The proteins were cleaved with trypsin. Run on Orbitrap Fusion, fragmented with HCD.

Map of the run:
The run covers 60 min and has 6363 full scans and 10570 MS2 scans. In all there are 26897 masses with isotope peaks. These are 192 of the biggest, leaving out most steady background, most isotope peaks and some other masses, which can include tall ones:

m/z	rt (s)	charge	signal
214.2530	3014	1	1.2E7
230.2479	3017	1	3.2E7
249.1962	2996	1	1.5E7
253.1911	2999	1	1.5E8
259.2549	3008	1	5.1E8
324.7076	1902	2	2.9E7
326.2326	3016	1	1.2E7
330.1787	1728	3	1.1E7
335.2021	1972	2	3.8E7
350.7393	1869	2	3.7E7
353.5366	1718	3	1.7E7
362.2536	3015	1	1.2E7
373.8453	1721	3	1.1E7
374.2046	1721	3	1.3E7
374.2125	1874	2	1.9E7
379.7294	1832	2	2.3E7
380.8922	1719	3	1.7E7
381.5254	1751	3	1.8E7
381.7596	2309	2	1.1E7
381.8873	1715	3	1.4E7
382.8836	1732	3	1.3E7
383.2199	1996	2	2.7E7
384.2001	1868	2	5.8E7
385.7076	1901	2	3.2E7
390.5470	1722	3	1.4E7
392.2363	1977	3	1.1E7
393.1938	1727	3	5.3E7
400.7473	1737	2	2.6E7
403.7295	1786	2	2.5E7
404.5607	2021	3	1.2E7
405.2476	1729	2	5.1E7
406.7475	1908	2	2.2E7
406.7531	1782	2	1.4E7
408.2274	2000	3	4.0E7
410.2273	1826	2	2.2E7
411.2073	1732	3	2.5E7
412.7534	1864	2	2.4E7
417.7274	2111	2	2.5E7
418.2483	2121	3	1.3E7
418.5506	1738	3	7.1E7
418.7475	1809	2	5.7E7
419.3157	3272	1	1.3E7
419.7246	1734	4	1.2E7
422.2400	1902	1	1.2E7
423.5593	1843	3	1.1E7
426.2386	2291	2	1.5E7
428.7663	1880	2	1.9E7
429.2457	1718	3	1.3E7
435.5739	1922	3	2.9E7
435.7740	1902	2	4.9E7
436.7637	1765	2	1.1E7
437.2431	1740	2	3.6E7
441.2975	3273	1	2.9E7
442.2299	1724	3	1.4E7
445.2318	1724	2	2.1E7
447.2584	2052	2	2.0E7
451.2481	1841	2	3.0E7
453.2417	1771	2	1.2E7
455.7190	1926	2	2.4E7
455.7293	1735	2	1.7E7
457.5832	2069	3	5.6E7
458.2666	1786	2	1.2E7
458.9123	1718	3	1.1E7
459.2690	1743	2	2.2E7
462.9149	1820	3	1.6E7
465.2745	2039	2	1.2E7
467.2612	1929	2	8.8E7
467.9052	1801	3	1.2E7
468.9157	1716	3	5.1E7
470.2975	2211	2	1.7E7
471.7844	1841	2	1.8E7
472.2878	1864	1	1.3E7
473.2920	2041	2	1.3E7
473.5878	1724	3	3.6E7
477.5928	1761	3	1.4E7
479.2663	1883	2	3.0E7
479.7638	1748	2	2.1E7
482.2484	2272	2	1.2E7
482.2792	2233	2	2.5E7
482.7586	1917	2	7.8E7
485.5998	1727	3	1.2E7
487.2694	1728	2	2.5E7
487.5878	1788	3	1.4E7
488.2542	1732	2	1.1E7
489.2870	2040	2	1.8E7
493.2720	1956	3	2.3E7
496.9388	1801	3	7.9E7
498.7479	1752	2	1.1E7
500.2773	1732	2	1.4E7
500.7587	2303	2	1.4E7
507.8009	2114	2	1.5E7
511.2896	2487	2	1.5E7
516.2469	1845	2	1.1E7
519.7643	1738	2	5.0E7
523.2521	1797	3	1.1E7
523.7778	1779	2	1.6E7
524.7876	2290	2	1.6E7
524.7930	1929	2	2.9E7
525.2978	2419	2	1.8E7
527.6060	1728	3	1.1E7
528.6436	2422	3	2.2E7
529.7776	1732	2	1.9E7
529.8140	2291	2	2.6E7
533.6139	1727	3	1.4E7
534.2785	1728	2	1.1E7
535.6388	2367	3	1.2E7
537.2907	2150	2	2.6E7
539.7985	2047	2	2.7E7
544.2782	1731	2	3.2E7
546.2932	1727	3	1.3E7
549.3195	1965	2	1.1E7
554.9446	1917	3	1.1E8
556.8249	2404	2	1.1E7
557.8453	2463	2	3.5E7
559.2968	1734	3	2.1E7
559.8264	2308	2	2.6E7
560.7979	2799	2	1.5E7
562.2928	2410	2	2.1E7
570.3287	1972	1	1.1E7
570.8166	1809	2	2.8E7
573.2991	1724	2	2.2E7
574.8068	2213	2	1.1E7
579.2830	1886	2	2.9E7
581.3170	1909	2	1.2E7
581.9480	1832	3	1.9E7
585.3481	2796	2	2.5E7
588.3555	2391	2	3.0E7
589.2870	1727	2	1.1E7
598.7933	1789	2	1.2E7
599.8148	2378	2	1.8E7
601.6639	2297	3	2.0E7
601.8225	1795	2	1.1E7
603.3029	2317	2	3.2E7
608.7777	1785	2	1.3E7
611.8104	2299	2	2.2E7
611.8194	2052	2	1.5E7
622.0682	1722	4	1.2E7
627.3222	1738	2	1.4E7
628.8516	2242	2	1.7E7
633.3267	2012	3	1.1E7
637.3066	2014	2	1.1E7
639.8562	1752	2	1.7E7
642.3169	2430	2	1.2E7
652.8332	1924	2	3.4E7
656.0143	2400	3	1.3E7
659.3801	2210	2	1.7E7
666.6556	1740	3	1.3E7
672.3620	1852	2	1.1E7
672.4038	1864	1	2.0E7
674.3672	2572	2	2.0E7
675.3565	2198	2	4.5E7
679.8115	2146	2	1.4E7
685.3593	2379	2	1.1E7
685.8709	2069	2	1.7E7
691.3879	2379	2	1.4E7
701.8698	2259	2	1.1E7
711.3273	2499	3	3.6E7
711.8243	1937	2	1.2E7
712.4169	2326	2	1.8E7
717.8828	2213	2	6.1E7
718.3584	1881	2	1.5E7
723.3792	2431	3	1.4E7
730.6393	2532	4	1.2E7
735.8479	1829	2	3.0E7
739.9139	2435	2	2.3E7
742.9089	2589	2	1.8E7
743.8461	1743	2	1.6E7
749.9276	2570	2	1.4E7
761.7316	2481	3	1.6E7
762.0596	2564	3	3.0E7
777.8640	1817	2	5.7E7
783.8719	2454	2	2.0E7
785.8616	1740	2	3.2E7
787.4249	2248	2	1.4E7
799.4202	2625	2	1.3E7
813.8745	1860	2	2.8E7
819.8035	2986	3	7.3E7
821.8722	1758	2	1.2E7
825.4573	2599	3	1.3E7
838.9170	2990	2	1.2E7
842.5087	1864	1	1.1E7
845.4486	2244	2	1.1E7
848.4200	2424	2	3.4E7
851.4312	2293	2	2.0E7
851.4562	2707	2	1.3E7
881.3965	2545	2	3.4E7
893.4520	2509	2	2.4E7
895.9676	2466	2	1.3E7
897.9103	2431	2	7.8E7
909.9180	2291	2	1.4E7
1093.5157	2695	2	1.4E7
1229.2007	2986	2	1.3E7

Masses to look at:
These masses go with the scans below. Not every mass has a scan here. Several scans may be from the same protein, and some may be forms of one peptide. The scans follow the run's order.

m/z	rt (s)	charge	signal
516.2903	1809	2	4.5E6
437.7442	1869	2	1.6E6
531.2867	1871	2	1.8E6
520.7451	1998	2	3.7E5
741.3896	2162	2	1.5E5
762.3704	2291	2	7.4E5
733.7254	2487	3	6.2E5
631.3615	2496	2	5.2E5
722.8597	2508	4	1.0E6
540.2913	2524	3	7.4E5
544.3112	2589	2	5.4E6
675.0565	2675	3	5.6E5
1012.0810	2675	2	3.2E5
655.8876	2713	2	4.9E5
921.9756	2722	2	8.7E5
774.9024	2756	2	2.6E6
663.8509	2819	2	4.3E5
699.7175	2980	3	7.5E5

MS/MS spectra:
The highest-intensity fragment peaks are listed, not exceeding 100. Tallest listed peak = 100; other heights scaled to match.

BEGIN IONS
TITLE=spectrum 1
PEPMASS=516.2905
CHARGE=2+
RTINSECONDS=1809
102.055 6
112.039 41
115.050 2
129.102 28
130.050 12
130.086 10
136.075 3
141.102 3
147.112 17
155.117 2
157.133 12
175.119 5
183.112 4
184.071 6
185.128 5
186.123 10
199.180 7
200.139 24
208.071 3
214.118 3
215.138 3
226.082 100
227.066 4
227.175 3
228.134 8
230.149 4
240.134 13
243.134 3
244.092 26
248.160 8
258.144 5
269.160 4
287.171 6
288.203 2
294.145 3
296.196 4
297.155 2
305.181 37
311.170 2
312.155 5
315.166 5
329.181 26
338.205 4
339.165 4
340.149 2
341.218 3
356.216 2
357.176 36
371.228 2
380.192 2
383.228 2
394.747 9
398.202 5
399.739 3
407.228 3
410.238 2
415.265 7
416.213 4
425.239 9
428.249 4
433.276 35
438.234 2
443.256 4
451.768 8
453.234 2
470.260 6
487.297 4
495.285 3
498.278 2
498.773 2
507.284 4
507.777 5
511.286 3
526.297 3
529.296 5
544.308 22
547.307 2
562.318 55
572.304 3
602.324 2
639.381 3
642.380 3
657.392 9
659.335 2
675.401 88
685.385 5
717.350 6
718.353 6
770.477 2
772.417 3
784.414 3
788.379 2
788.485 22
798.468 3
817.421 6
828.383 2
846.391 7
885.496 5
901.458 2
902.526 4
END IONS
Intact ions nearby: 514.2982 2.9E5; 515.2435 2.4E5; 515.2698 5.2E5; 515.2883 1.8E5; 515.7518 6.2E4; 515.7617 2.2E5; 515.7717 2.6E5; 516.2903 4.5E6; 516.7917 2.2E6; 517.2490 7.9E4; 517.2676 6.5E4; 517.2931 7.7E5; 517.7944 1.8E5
Explained peaks: y1 147.112, y2 248.160, y3 305.181, y4 433.276, y5 562.318, y6 675.401, y6^2 338.205, y7 788.485, y7^2 394.747, y8 902.526, y8^2 451.768, b1 130.050, b2 244.092, b3 357.176, b4 470.260, b7 784.414, y1-18 129.102, y1-17 130.086, y2-18 230.149, y3-18 287.171, y4-18 415.265, y5-18 544.308, y6-18 657.392, y7-18 770.477, y8-17 885.496, y8-17^2 443.256, b2-18 226.082, b2-17 227.066, b3-18 339.165, b3-17 340.149, b4-17 453.234, a1 102.055, a3 329.181, parent-18^2 507.284, parent-17^2 507.777, int(KG) 186.123, int(LI-28) 199.180, int(NL-28) 200.139, int(IE-28) 215.138, int(LI) 227.175, int(NL) 228.134, int(EK-18) 240.134, int(IE) 243.134, int(EK) 258.144, int(EKG-18) 297.155, int(EKG) 315.166, int(NLI) 341.218, int(LIE) 356.216, int(IEK) 371.228, int(EKGT) 416.213, int(IEKG) 428.249
Proposed peptide: (ac)-SNLIEKGTK - 0.99
Protein: Fumarylacetoacetase-like C-terminal domain-containing protein (BVRB_7g177710, A0A0J8B7I9)

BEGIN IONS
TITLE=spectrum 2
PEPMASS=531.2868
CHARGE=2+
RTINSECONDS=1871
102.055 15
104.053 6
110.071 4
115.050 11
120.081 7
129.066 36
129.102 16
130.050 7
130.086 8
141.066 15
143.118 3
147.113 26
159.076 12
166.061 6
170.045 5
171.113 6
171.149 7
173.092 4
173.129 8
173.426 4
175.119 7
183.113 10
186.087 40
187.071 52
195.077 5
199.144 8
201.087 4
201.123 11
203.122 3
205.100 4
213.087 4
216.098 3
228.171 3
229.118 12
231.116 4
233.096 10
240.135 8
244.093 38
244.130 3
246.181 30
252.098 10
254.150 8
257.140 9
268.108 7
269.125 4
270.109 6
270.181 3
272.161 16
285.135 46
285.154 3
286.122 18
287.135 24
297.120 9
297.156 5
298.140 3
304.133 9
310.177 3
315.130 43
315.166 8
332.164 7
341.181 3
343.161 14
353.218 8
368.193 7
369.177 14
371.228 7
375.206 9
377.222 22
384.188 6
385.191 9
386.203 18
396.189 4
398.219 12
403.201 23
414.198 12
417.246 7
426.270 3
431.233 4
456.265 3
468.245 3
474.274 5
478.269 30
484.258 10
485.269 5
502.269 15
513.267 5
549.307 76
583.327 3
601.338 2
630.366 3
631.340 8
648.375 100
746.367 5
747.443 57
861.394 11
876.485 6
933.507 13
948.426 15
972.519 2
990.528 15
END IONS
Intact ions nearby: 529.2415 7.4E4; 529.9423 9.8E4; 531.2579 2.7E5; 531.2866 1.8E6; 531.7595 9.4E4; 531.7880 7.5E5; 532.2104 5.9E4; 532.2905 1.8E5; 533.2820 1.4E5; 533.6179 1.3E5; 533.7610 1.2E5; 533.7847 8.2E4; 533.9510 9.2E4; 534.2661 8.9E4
Explained peaks: y1 147.113, y2 246.181, y3 377.222, y4 478.269, y5 549.307, y6 648.375, y7 747.443, y8 876.485, y9 933.507, y10 990.528, b2 129.066, b3 186.087, b4 315.130, b5 414.198, b6 513.267, y1-18 129.102, y1-17 130.086, y2-18 228.171, y6-18 630.366, y10-18 972.519, b4-18 297.120, b5-18 396.189, a4 287.135, a5 386.203, a6 485.269, int(GG) 115.050, int(VA-28) 143.118, int(GE-28) 159.076, int(VA) 171.113, int(VV-28) 171.149, int(AT) 173.092, int(GE) 187.071, int(VV) 199.144, int(EV-28) 201.123, int(MV-28) 203.122, int(TM-28) 205.100, int(EV) 229.118, int(MV) 231.116, int(TM) 233.096, int(GGE) 244.093, int(VAT-18) 254.150, int(VVA) 270.181, int(VAT) 272.161, int(ATM-18) 286.122, int(ATM) 304.133, int(TMV) 332.164, int(GGEV) 343.161, int(VVAT) 371.228, int(VATM) 403.201, immonium E 102.055, immonium M 104.053
Proposed peptide: AGGEVVATMVK - 0.99
Protein: Bifunctional aspartate aminotransferase and glutamate/aspartate-prephenate aminotransferase (BVRB_5g126250, A0A0J8E360)

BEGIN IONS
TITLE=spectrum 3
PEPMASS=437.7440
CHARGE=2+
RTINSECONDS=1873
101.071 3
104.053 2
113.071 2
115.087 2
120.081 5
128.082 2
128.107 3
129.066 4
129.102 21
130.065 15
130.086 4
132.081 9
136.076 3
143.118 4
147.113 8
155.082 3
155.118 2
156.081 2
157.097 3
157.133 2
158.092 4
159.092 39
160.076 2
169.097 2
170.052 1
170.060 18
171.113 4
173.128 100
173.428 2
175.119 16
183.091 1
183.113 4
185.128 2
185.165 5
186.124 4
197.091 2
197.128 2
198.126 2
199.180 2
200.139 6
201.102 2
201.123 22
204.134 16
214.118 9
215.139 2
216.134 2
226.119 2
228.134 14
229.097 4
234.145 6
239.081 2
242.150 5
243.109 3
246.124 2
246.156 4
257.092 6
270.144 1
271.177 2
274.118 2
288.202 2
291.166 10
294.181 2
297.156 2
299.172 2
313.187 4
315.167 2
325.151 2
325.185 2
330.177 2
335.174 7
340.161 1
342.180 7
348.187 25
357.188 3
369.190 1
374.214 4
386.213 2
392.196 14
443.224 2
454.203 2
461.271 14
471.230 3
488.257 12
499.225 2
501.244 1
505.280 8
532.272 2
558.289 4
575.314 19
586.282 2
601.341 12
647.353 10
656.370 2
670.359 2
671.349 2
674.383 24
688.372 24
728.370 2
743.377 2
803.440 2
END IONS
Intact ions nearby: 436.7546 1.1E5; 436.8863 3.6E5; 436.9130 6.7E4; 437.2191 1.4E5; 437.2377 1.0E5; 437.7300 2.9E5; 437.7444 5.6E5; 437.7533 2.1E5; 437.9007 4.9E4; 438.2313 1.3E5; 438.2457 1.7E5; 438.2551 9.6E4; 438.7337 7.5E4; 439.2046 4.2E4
Explained peaks: y1 147.113, y2 204.134, y3 335.174, y4 392.196, y5 505.280, y7 647.353, y9 803.440, b2 129.066, b3 228.134, b4 299.172, b8 671.349, b9 728.370, y1-18 129.102, y1-17 130.086, y2-18 186.124, y5-17 488.257, a2 101.071, a3 200.139, a4 271.177, immonium M 104.053
Proposed peptide: AGVAALGMGK - 0.99
Protein: Bifunctional aspartate aminotransferase and glutamate/aspartate-prephenate aminotransferase (BVRB_5g126250, A0A0J8E360)

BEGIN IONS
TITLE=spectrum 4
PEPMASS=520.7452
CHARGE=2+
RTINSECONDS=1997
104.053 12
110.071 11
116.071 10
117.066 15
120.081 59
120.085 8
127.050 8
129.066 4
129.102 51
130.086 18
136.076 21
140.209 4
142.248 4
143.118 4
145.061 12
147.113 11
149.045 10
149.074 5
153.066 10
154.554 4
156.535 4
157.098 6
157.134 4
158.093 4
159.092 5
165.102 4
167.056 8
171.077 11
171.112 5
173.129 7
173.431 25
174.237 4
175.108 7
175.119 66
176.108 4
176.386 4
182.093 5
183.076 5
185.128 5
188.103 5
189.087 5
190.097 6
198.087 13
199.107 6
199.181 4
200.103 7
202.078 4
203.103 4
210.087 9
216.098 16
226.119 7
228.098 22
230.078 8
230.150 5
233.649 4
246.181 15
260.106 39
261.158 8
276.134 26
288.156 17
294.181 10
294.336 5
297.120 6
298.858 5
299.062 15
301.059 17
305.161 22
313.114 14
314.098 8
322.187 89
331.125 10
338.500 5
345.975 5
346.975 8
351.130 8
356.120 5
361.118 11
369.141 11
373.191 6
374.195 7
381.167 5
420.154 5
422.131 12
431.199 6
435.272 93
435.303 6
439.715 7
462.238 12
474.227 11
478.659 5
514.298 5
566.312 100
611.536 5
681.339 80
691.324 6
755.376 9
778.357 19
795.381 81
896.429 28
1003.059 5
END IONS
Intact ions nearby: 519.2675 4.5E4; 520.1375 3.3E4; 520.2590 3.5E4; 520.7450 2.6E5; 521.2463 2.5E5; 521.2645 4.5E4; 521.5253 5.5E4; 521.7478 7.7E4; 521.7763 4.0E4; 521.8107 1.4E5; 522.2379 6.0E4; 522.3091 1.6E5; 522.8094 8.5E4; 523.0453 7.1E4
Explained peaks: y1 175.119, y2 322.187, y3 435.272, y4 566.312, y5 681.339, y6 795.381, y7 896.429, b2 145.061, y1-17 158.093, y2-17 305.161, y6-17 778.357, y7-18^2 439.715, b2-18 127.050, b3-18 228.098, a2 117.066, int(ST-18) 171.077, int(TN-28) 188.103, int(ST) 189.087, int(TN-18) 198.087, int(TN) 216.098, int(ND) 230.078, int(IF) 261.158, int(TND-18) 313.114, int(TND) 331.125, int(NDM) 361.118, immonium M 104.053, immonium F 120.081
Proposed peptide: GSTNDMIFR - 0.99
Protein: Fumarylacetoacetase-like C-terminal domain-containing protein (BVRB_7g177710, A0A0J8B7I9)

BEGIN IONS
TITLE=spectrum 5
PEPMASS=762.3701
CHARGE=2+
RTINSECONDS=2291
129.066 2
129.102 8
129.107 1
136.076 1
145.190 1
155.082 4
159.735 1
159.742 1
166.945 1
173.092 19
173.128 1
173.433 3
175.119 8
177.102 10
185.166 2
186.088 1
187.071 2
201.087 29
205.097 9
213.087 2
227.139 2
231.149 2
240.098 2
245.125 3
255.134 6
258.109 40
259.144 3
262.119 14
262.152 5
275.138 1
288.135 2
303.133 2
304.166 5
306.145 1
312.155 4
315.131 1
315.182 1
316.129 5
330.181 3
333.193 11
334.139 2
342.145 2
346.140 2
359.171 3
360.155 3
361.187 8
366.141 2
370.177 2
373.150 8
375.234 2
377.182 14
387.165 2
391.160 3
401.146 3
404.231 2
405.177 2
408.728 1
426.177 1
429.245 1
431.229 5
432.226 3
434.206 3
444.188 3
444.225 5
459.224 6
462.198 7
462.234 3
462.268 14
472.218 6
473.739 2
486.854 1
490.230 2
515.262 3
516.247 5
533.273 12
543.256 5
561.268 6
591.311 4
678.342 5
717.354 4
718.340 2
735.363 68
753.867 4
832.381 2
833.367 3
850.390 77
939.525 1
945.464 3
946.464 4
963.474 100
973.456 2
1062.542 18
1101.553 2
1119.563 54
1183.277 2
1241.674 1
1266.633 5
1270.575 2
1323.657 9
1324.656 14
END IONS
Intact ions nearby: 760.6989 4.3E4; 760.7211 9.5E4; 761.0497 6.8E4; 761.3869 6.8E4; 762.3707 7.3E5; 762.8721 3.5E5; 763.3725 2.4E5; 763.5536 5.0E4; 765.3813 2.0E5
Explained peaks: y1 175.119, y2 262.152, y3 375.234, y4 462.268, y5 591.311, y6 678.342, y7 735.363, y8 850.390, y9 963.474, y10 1062.542, y11 1119.563, y12 1266.633, y13 1323.657, b2 201.087, b3 258.109, b4 405.177, b5 462.198, b6 561.268, y2-17 245.125, y7-18 717.354, y7-17 718.340, y8-18 832.381, y8-17 833.367, y9-18 945.464, y11-18 1101.553, b3-18 240.098, b4-18 387.165, b5-18 444.188, b6-18 543.256, a2 173.092, a4 377.182, a5 434.206, a6 533.273, int(GF-28) 177.102, int(EG) 187.071, int(GF) 205.097, int(GFG) 262.119, int(FGV) 304.166, int(EGF-18) 316.129, int(EGF) 334.139, int(GFGV) 361.187, int(EGFG) 391.160, y9-18+i 946.464
Proposed peptide: AEGFGVIDGSESLSR - 0.99
Protein: Bifunctional aspartate aminotransferase and glutamate/aspartate-prephenate aminotransferase (BVRB_5g126250, A0A0J8E360)

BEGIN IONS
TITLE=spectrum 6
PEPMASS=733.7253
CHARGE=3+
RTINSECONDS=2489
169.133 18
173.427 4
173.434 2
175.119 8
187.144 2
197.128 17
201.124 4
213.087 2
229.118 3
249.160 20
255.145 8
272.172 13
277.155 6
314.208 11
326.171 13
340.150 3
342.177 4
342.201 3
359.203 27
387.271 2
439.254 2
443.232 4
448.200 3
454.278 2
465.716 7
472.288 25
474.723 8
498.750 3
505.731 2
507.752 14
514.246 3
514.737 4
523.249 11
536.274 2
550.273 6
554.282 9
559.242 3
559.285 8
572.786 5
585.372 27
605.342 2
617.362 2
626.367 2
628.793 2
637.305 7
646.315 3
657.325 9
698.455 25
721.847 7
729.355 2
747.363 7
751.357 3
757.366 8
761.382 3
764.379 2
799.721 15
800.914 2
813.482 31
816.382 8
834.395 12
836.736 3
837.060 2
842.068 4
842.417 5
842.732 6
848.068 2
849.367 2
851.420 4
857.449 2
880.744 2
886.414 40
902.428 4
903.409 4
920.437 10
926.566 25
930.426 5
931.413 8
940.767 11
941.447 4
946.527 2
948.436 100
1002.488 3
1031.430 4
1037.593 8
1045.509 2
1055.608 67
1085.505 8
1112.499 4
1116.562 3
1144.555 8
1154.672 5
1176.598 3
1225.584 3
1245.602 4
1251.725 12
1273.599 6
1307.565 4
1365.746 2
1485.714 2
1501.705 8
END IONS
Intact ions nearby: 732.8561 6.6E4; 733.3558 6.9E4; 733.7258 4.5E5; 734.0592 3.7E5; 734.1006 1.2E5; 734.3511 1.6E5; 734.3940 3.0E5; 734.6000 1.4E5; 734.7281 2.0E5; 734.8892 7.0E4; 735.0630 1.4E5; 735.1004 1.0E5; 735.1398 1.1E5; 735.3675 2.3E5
Explained peaks: y1 175.119, y2 272.172, y3 359.203, y4 472.288, y5 585.372, y6 698.455, y7 813.482, y8 926.566, y9 1055.608, y10 1154.672, y11 1251.725, y11^2 626.367, b2 201.124, b5 559.285, b6 646.315, b7 747.363, b8 834.395, b9 948.436, b9^2 474.723, b10^2 523.249, b11 1144.555, b11^2 572.786, b12 1273.599, b12^2 637.305, b14 1501.705, b14^2 751.357, y2-17 255.145, y3-17 342.177, y4-18 454.278, y9-18 1037.593, y11-18^2 617.362, b7-18 729.355, b8-18 816.382, b9-18 930.426, b9-17 931.413, b9-18^2 465.716, b10-18^2 514.246, b10-17^2 514.737, b12-17^2 628.793, a9 920.437, a11 1116.562, a12 1245.602, int(PV-28) 169.133, int(PV) 197.128, int(VE) 229.118, int(LLS) 314.208, int(PVE) 326.171, int(VEL) 342.201, int(PVEL) 439.254, int(PVELD) 554.282
Proposed peptide: VTRSDSTSNPVELDILLSPR - 0.99
Protein: Bifunctional aspartate aminotransferase and glutamate/aspartate-prephenate aminotransferase (BVRB_5g126250, A0A0J8E360)

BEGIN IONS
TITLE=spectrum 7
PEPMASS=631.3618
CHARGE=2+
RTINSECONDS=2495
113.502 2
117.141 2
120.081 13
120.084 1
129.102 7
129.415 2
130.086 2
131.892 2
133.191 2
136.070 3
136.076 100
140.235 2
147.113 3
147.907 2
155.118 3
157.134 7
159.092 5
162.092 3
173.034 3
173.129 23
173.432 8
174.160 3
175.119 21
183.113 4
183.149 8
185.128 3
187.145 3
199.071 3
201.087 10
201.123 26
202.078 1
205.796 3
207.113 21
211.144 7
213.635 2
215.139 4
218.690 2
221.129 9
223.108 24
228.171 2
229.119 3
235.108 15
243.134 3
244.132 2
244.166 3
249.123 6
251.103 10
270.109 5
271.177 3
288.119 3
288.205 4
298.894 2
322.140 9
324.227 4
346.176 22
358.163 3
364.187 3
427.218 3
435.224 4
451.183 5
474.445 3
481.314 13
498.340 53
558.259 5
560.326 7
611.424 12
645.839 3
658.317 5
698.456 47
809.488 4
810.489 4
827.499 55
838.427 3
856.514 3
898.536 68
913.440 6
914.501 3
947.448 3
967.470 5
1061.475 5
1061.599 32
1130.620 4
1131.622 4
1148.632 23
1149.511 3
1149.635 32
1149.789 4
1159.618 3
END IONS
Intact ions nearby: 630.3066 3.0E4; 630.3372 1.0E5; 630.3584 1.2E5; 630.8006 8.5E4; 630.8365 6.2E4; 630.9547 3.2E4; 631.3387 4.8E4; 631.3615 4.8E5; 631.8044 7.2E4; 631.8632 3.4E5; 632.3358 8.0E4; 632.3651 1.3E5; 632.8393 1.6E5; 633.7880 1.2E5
Explained peaks: y1 175.119, y2 288.205, y4 498.340, y5 611.424, y6 698.456, y7 827.499, y8 898.536, y9 1061.599, y10 1148.632, b2 201.123, b3 364.187, b4 435.224, y2-17 271.177, y4-17 481.314, y7-18 809.488, y10-18 1130.620, b2-18 183.113, b3-18 346.176, a2 173.129, int(LP-28) 183.149, int(AE) 201.087, int(YA-28) 207.113, int(LP) 211.144, int(SY-28) 223.108, int(YA) 235.108, int(SY) 251.103, int(AES-18) 270.109, int(AES) 288.119, int(SYA) 322.140, int(LPI) 324.227, int(ESLP) 427.218, int(SYAE) 451.183, immonium Y 136.076, y10-18+i 1131.622, y10+i 1149.635
Proposed peptide: ISYAESLPILR - 0.99
Protein: Bifunctional aspartate aminotransferase and glutamate/aspartate-prephenate aminotransferase (BVRB_5g126250, A0A0J8E360)

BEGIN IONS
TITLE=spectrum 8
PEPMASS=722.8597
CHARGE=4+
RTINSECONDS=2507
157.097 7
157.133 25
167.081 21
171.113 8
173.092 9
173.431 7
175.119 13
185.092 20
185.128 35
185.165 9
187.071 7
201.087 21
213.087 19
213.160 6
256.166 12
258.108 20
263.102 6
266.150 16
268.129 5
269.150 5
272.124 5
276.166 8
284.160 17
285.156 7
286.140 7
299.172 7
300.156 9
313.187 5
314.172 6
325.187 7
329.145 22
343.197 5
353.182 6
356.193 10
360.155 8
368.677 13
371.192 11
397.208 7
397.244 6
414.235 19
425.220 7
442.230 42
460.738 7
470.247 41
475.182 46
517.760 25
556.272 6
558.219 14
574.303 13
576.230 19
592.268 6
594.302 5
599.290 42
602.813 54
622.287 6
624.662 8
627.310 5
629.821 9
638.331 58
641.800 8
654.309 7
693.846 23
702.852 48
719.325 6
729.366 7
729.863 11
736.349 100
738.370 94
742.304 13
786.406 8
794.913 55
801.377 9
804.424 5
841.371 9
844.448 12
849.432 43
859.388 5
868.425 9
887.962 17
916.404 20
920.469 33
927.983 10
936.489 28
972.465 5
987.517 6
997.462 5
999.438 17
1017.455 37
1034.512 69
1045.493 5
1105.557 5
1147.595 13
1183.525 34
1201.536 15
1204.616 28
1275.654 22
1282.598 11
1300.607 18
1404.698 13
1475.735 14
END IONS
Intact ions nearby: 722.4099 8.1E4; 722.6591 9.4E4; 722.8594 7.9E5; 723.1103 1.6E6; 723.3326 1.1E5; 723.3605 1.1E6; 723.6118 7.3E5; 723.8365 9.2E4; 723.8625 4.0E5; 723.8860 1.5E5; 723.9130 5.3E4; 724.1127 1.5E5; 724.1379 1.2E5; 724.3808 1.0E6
Explained peaks: y1 175.119, y2 276.166, y4 470.247, y5 599.290, y6 736.349, y6^2 368.677, y7 849.432, y7^2 425.220, y8 920.469, y8^2 460.738, y9 1034.512, y9^2 517.760, y10 1147.595, y10^2 574.303, y11 1204.616, y11^2 602.813, y12 1275.654, y12^2 638.331, y13 1404.698, y13^2 702.852, y14 1475.735, y14^2 738.370, y15^2 794.913, y16^2 844.448, y17^2 887.962, y18^2 936.489, y18^3 624.662, b2 185.128, b3 256.166, b4 313.187, b5 442.230, b7 654.309, b8 801.377, b9 916.404, b10 1017.455, b12 1201.536, b13 1300.607, y6-17 719.325, y11-17^2 594.302, y12-17^2 629.821, y13-18^2 693.846, y14-18^2 729.366, y14-17^2 729.863, y15-17^2 786.406, y18-17^2 927.983, b10-18 999.438, b12-18 1183.525, b13-18 1282.598, a2 157.133, a5 414.235, int(PS-28) 157.097, int(PS-18) 167.081, int(GI) 171.113, int(AE-28) 173.092, int(PS) 185.092, int(VI-28) 185.165, int(GE) 187.071, int(AE) 201.087, int(PD) 213.087, int(VI) 213.160, int(AGE) 258.108, int(DF) 263.102, int(PSV-18) 266.150, int(TPS-18) 268.129, int(AEA) 272.124, int(PSV) 284.160, int(GIN) 285.156, int(TPS) 286.140, int(INA) 299.172, int(IAE) 314.172, int(AAGE) 329.145, int(AGIN) 356.193, int(PDF) 360.155, int(EAGI) 371.192, int(PSVI) 397.244, int(PDFD) 475.182, int(PDFDT) 576.230
Proposed peptide: LAAGEPDFDTPSVIAEAGINAIHEGHTR - 0.99
Protein: Bifunctional aspartate aminotransferase and glutamate/aspartate-prephenate aminotransferase (BVRB_5g126250, A0A0J8E360)

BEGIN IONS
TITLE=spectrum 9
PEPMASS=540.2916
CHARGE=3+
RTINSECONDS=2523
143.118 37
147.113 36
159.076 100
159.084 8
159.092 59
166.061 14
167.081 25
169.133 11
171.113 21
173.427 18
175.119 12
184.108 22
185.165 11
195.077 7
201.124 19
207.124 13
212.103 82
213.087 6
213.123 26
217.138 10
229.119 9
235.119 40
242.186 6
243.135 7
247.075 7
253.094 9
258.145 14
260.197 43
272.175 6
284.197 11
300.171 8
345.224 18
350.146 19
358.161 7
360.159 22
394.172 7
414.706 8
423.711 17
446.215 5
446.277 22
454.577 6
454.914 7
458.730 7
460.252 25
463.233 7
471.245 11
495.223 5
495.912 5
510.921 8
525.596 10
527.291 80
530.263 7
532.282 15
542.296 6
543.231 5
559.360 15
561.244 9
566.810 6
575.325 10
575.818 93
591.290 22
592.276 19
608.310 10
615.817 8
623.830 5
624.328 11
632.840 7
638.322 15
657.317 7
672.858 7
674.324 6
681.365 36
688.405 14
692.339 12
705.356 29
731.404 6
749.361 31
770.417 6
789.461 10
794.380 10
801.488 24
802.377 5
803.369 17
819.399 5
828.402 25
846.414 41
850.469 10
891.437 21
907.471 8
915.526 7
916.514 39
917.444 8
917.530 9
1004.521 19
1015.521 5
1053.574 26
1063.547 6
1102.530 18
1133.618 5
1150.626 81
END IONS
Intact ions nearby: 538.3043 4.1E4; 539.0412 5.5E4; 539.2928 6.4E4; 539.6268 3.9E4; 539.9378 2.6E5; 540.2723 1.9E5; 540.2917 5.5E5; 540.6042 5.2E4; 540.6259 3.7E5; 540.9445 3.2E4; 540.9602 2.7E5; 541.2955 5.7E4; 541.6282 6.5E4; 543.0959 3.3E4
Explained peaks: y1 147.113, y2 260.197, y3 446.277, y4 559.360, y5 688.405, y6 801.488, y7 916.514, y8 1053.574, y8^2 527.291, y9 1150.626, y9^2 575.818, y10^2 632.840, y11^2 681.365, y11^3 454.577, b2 159.076, b3 258.145, y2-18 242.186, y9-18^2 566.810, y10-18^2 623.830, y10-17^2 624.328, int(AV-28) 143.118, int(AV) 171.113, int(PN-28) 184.108, int(DL-28) 201.124, int(PH-28) 207.124, int(PN) 212.103, int(DL) 229.119, int(PH) 235.119, int(LE) 243.135, int(HD) 253.094, int(LW-28) 272.175, int(LW) 300.171, int(PHD) 350.146, int(DLE) 358.161, int(PNPH) 446.215, int(PHDL) 463.233, int(DLEL) 471.245, int(HDLE) 495.223, int(LELW) 542.296, int(PNPHD) 561.244, int(PHDLE) 592.276, int(PNPHDL) 674.324, int(PHDLEL) 705.356, immonium W 159.092, y11^3+i 454.914
Proposed peptide: SAVPNPHDLELWLK - 0.99
Protein: Fumarylacetoacetase-like C-terminal domain-containing protein (BVRB_7g177710, A0A0J8B7I9)

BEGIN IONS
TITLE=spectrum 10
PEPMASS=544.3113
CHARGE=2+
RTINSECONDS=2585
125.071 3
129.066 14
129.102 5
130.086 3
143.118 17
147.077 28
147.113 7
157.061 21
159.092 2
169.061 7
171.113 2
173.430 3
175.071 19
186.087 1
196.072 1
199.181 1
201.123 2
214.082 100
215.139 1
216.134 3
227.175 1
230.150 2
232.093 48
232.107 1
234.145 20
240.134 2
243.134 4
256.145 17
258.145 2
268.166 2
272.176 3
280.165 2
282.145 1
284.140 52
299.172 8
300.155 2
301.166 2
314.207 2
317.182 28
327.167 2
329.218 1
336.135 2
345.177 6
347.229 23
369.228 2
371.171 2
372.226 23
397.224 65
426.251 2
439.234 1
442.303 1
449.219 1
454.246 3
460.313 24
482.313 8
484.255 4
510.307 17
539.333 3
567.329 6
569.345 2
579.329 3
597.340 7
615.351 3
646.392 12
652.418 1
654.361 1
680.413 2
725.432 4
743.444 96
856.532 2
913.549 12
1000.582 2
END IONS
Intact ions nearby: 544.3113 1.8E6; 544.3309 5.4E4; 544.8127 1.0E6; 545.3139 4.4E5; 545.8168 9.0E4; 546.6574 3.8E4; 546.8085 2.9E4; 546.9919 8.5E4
Explained peaks: y1 147.113, y2 234.145, y3 347.229, y4 460.313, y5 646.392, y6 743.444, y6^2 372.226, y7 856.532, y8 913.549, y9 1000.582, b2 175.071, b3 232.093, b4 345.177, y1-18 129.102, y1-17 130.086, y2-18 216.134, y3-18 329.218, y4-18 442.303, y6-18 725.432, b2-18 157.061, b3-18 214.082, b4-18 327.167, a2 147.077, a4 317.182, int(GL-28) 143.118, int(GL) 171.113, int(LL-28) 199.181, int(LS) 201.123, int(LL) 227.175, int(SGL-18) 240.134, int(PW-28) 256.145, int(SGL) 258.145, int(GLP) 268.166, int(PW) 284.140, int(LLS) 314.207, int(LPW) 397.224, int(GLPW) 454.246, int(LPWL) 510.307, int(PWLLS) 597.340, immonium W 159.092
Proposed peptide: SSGLPWLLSK - 0.99
Protein: Fumarylacetoacetase-like C-terminal domain-containing protein (BVRB_7g177710, A0A0J8B7I9)

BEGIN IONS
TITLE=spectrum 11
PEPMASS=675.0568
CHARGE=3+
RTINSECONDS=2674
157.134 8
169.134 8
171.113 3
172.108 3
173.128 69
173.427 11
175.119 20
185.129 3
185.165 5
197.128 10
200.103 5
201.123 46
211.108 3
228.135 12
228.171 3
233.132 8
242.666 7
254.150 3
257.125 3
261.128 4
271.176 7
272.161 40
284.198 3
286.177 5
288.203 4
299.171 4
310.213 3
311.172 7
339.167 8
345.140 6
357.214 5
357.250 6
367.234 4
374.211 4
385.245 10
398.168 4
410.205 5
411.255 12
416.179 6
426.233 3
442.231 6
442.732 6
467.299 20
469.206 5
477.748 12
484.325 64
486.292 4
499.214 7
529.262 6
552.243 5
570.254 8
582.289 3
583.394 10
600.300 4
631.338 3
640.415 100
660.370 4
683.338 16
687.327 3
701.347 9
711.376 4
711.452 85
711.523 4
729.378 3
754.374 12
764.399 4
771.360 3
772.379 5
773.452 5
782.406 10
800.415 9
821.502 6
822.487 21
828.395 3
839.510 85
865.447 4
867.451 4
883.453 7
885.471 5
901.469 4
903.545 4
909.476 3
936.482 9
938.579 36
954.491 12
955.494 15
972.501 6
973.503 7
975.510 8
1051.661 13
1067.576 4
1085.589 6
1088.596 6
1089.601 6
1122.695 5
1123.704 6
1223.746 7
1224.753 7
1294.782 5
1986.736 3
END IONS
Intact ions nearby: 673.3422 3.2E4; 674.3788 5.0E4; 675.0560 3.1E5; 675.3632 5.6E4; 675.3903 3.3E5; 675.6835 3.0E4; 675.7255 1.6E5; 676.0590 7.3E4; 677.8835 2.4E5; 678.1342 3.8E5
Explained peaks: y1 175.119, y2 288.203, y4 484.325, y4^2 242.666, y5 583.394, y6 640.415, y7 711.452, y8 839.510, y9 938.579, y10 1051.661, y11 1122.695, y12 1223.746, y13 1294.782, b2 201.123, b3 272.161, b4 385.245, b5 486.292, b7 729.378, b8 800.415, b9 901.469, b10 972.501, b11 1085.589, y2-17 271.176, y4-17 467.299, y8-17 822.487, b3-18 254.150, b4-18 367.234, b8-18 782.406, b9-18 883.453, b10-18 954.491, b11-18 1067.576, a2 173.128, a4 357.250, int(AI-28) 157.134, int(VP-28) 169.134, int(VA) 171.113, int(QA-28) 172.108, int(AI) 185.129, int(VP) 197.128, int(QA) 200.103, int(VQ) 228.135, int(QAG) 257.125, int(VAI) 284.198, int(AIT) 286.177, int(VQA) 299.171, int(PVI) 310.213, int(TDQ) 345.140, int(ATAL) 357.214, int(TDQA) 416.179, y11+i 1123.704, y12+i 1224.753
Proposed peptide: TVAITDQATALVQAGVPVIR - 0.99
Protein: Bifunctional aspartate aminotransferase and glutamate/aspartate-prephenate aminotransferase (BVRB_5g126250, A0A0J8E360)

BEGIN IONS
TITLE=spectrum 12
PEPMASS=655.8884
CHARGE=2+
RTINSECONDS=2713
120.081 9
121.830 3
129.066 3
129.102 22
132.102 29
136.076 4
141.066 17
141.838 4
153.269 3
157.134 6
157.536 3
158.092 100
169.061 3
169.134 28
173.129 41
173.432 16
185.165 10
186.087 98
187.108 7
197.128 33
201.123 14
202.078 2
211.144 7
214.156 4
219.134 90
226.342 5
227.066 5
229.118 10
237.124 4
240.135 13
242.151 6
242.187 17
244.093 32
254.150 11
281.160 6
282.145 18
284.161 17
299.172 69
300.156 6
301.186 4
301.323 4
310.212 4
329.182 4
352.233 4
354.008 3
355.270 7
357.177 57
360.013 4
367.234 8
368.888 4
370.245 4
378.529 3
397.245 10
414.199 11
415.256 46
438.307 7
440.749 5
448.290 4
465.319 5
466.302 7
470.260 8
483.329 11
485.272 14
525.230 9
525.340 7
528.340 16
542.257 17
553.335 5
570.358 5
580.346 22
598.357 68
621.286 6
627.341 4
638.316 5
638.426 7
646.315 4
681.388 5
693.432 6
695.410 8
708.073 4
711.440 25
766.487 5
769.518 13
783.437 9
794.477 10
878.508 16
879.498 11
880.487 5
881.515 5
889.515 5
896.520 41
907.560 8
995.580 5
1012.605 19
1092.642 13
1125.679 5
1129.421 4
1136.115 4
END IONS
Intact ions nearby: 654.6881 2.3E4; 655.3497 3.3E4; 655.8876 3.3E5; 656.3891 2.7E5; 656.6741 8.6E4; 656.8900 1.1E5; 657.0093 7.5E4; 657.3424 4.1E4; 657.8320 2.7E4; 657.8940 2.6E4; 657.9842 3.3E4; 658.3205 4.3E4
Explained peaks: y1 132.102, y2 219.134, y4 415.256, y5 528.340, y7 769.518, y9 1012.605, y10 1125.679, b2 186.087, b3 299.172, b4 414.199, b5 542.257, b7 783.437, b8 896.520, b10 1092.642, y2-18 201.123, y4-18 397.245, y6-18 638.426, y9-17 995.580, b2-17 169.061, b3-18 281.160, b3-17 282.145, b5-17 525.230, b6-17 638.316, b8-18 878.508, b8-17 879.498, a2 158.092, int(PV-28) 169.134, int(VS) 187.108, int(PV) 197.128, int(LP) 211.144, int(QL-28) 214.156, int(ID) 229.118, int(QL) 242.151, int(LK) 242.187, int(DQ) 244.093, int(PVS) 284.161, int(AID) 300.156, int(LPV) 310.212, int(LKL) 355.270, int(IDQ) 357.177, int(QLK) 370.245, int(KLPV) 438.307, int(IDQL) 470.260, int(QLKL) 483.329, int(DQLK) 485.272
Proposed peptide: NAIDQLKLPVSI - 0.99
Protein: Bifunctional aspartate aminotransferase and glutamate/aspartate-prephenate aminotransferase (BVRB_5g126250, A0A0J8E360)

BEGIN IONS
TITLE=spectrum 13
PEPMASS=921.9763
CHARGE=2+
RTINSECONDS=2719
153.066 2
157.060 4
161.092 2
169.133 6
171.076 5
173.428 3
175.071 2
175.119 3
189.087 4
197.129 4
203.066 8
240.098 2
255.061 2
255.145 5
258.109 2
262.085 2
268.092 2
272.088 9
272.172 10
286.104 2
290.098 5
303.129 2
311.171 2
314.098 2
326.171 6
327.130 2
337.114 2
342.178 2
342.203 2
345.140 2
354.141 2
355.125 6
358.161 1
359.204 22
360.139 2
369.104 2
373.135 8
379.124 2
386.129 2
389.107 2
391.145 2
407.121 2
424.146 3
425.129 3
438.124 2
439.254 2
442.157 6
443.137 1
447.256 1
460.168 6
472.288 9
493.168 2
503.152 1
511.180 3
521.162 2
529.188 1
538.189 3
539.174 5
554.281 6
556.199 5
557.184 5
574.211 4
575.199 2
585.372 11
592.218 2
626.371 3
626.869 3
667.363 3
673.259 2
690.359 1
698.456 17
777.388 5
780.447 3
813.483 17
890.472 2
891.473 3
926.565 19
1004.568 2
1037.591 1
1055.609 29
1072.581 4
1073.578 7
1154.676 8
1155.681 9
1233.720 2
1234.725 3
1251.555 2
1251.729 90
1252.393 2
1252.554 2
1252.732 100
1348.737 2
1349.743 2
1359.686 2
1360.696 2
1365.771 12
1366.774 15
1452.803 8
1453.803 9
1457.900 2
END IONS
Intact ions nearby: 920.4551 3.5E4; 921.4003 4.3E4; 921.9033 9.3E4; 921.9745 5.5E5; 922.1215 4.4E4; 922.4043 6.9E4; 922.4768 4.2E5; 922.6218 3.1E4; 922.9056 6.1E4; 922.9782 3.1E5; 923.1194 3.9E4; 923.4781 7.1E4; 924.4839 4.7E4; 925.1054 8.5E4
Against scan 6, the neutral mass is about 356.22 Da lighter. The peaks in common include scan 6's y5, y6, y7, y8, y9, y10, y11 and y11^2. Moved by the same mass: scan 6's b5 to 203.066 (b2 here), b6 to 290.098 (b3 here), b7 to 391.145 (b4 here), b9 to 592.218 (b6 here).
Explained peaks: y1 175.119, y2 272.172, y3 359.204, y4 472.288, y5 585.372, y6 698.456, y7 813.483, y8 926.565, y9 1055.609, y10 1154.676, y11 1251.729, y11^2 626.371, y12 1365.771, y13 1452.803, b2 203.066, b3 290.098, b4 391.145, b6 592.218, y2-17 255.145, y3-17 342.178, y9-18 1037.591, y11-18 1233.720, y12-17 1348.737, b3-18 272.088, b4-18 373.135, b5-18 460.168, b6-18 574.211, b6-17 575.199, a2 175.071, int(ST-28) 161.092, int(PV-28) 169.133, int(ST-18) 171.076, int(ST) 189.087, int(PV) 197.129, int(TSN) 303.129, int(NPV) 311.171, int(PVE) 326.171, int(VEL) 342.203, int(ELD) 358.161, int(PVEL) 439.254, int(PVELD) 554.281, int(PVELDI) 667.363, y11^2+i 626.869, y10+i 1155.681, y11-18+i 1234.725, y11+i 1252.732, y12-17+i 1349.743, y12+i 1366.774, y13+i 1453.803
Proposed peptide: SDSTSNPVELDILLSPR - 0.99
Protein: Bifunctional aspartate aminotransferase and glutamate/aspartate-prephenate aminotransferase (BVRB_5g126250, A0A0J8E360)

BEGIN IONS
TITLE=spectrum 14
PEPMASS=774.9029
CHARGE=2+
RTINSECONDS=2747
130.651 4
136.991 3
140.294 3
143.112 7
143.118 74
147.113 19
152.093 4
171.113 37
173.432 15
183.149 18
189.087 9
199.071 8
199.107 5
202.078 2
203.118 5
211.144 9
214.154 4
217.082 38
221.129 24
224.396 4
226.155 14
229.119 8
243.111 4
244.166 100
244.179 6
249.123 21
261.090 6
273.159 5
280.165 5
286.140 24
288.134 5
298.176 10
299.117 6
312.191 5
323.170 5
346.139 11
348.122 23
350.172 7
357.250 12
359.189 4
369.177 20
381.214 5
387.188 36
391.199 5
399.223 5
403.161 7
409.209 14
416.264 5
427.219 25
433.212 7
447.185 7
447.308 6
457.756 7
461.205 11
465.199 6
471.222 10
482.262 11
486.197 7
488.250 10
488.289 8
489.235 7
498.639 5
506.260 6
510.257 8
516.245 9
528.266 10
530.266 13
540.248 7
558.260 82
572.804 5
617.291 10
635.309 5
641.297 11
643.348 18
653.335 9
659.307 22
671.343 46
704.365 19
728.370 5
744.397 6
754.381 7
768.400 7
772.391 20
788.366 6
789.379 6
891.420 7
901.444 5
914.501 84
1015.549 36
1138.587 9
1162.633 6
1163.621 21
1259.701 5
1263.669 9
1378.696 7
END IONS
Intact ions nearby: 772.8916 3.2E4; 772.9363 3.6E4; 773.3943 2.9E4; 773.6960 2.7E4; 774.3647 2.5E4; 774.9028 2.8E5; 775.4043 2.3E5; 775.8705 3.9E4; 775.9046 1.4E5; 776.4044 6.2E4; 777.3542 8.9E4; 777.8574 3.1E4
Explained peaks: y1 147.113, y2 244.166, y3 357.250, y4 488.289, y6 704.365, y8 914.501, y8^2 457.756, y9 1015.549, y11 1263.669, y12 1378.696, b2 171.113, b3 286.140, b4 387.188, b6 635.309, y2-18 226.155, y10-18^2 572.804, b4-18 369.177, b5-18 516.245, b6-18 617.291, a2 143.118, int(PIS-18) 280.165, int(PIS) 298.176, int(TPI) 312.191, int(SEM) 348.122, int(TFT) 350.172, int(TPIS) 399.223, int(PISE) 427.219, int(ISEM) 461.205, int(DTFT) 465.199, int(PISEM) 558.260, int(PISEMI) 671.343
Proposed peptide: GLDTFTPISEMIPK - 0.99
Protein: Fumarylacetoacetase-like C-terminal domain-containing protein (BVRB_7g177710, A0A0J8B7I9)

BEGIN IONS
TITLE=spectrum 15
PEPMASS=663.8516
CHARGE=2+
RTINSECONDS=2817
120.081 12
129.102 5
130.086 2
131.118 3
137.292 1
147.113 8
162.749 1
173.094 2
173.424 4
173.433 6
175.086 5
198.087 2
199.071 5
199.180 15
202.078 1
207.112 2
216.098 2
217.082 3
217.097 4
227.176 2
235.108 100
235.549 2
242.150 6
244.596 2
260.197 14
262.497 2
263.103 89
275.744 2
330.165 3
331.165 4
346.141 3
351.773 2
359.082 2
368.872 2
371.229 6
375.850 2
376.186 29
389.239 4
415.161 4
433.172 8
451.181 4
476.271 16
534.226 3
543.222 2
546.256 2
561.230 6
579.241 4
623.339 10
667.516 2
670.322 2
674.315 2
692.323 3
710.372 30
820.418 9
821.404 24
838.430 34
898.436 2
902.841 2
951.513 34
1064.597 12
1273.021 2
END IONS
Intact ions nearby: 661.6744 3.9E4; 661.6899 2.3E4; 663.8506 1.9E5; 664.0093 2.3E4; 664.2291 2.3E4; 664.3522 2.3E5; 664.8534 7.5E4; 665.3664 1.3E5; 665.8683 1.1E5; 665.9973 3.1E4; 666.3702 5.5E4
Explained peaks: y1 147.113, y2 260.197, y3 389.239, y4 476.271, y5 623.339, y6 710.372, y7 838.430, y8 951.513, y9 1064.597, b2 263.103, b3 376.186, y1-18 129.102, y1-17 130.086, y3-18 371.229, y7-18 820.418, y7-17 821.404, a2 235.108, int(QS-18) 198.087, int(SE-18) 199.071, int(LI-28) 199.180, int(QS) 216.098, int(SE) 217.082, int(LI) 227.176, int(IQ) 242.150, int(SEL) 330.165, int(SFSE) 451.181, immonium F 120.081
Proposed peptide: DFLIQSFSELK - 0.99
Protein: Bifunctional aspartate aminotransferase and glutamate/aspartate-prephenate aminotransferase (BVRB_5g126250, A0A0J8E360)

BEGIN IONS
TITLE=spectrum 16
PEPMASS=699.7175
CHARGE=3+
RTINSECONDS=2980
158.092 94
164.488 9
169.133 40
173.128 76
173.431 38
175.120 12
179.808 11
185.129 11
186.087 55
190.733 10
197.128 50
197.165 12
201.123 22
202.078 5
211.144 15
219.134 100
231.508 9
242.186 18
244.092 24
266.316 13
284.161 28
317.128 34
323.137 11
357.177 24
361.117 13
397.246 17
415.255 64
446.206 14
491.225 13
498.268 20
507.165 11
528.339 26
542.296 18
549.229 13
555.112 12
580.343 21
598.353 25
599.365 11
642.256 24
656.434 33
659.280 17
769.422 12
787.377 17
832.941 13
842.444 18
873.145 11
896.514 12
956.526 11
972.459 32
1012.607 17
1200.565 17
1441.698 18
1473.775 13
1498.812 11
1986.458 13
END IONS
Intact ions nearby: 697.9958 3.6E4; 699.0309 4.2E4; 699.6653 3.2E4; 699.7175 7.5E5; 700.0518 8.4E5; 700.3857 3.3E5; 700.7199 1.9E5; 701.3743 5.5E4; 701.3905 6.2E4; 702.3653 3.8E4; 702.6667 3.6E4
Compared with scan 12, this peptide measures about 786.37 Da heavier. The peaks in common include that scan's b2, y2, y4, y5 and y9. Shifted by that mass: that scan's b4 to 1200.565 (b11 here).
Explained peaks: y2 219.134, y4 415.255, y5 528.339, y6 656.434, y9 1012.607, y17^2 956.526, b2 186.087, b3 317.128, b6 659.280, b7 787.377, b9 972.459, b11 1200.565, b13 1441.698, y2-18 201.123, y4-18 397.246, b6-17 642.256, b15-18^2 832.941, a2 158.092, int(PV-28) 169.133, int(AI) 185.129, int(PV) 197.128, int(LP) 211.144, int(IK) 242.186, int(DQ) 244.092, int(PVS) 284.161, int(IDQ) 357.177, int(MDN) 361.117
Proposed peptide: NAMDNIKNAIDQLKLPVSI - 0.99
Protein: Bifunctional aspartate aminotransferase and glutamate/aspartate-prephenate aminotransferase (BVRB_5g126250, A0A0J8E360)

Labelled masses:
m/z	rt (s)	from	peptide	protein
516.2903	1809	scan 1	(ac)-SNLIEKGTK	Fumarylacetoacetase-like C-terminal domain-containing protein (A0A0J8B7I9)
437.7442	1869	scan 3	AGVAALGMGK	Bifunctional aspartate aminotransferase and glutamate/aspartate-prephenate aminotransferase (A0A0J8E360)
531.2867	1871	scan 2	AGGEVVATMVK	Bifunctional aspartate aminotransferase and glutamate/aspartate-prephenate aminotransferase (A0A0J8E360)
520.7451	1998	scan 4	GSTNDMIFR	Fumarylacetoacetase-like C-terminal domain-containing protein (A0A0J8B7I9)
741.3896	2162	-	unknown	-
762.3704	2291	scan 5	AEGFGVIDGSESLSR	Bifunctional aspartate aminotransferase and glutamate/aspartate-prephenate aminotransferase (A0A0J8E360)
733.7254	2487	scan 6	VTRSDSTSNPVELDILLSPR	Bifunctional aspartate aminotransferase and glutamate/aspartate-prephenate aminotransferase (A0A0J8E360)
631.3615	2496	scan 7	ISYAESLPILR	Bifunctional aspartate aminotransferase and glutamate/aspartate-prephenate aminotransferase (A0A0J8E360)
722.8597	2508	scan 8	LAAGEPDFDTPSVIAEAGINAIHEGHTR	Bifunctional aspartate aminotransferase and glutamate/aspartate-prephenate aminotransferase (A0A0J8E360)
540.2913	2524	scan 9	SAVPNPHDLELWLK	Fumarylacetoacetase-like C-terminal domain-containing protein (A0A0J8B7I9)
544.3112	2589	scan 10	SSGLPWLLSK	Fumarylacetoacetase-like C-terminal domain-containing protein (A0A0J8B7I9)
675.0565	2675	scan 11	TVAITDQATALVQAGVPVIR	Bifunctional aspartate aminotransferase and glutamate/aspartate-prephenate aminotransferase (A0A0J8E360)
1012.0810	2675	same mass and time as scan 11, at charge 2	TVAITDQATALVQAGVPVIR	Bifunctional aspartate aminotransferase and glutamate/aspartate-prephenate aminotransferase (A0A0J8E360)
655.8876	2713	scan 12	NAIDQLKLPVSI	Bifunctional aspartate aminotransferase and glutamate/aspartate-prephenate aminotransferase (A0A0J8E360)
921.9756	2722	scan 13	SDSTSNPVELDILLSPR	Bifunctional aspartate aminotransferase and glutamate/aspartate-prephenate aminotransferase (A0A0J8E360)
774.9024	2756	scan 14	GLDTFTPISEMIPK	Fumarylacetoacetase-like C-terminal domain-containing protein (A0A0J8B7I9)
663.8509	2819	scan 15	DFLIQSFSELK	Bifunctional aspartate aminotransferase and glutamate/aspartate-prephenate aminotransferase (A0A0J8E360)
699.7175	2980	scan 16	NAMDNIKNAIDQLKLPVSI	Bifunctional aspartate aminotransferase and glutamate/aspartate-prephenate aminotransferase (A0A0J8E360)

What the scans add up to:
- Scans 1, 4, 9, 10 and 14: 5 peptides of Fumarylacetoacetase-like C-terminal domain-containing protein (BVRB_7g177710, A0A0J8B7I9). These scans cover residues 2-10, 102-139 and 148-156 of its 216 residues.
- Scans 2, 3, 5, 6, 7, 8, 11, 12, 13, 15 and 16: 11 peptides of Bifunctional aspartate aminotransferase and glutamate/aspartate-prephenate aminotransferase (BVRB_5g126250, A0A0J8E360). These scans cover residues 55-74, 83-130, 345-365, 372-382, 407-421 and 445-474 of its 474 residues.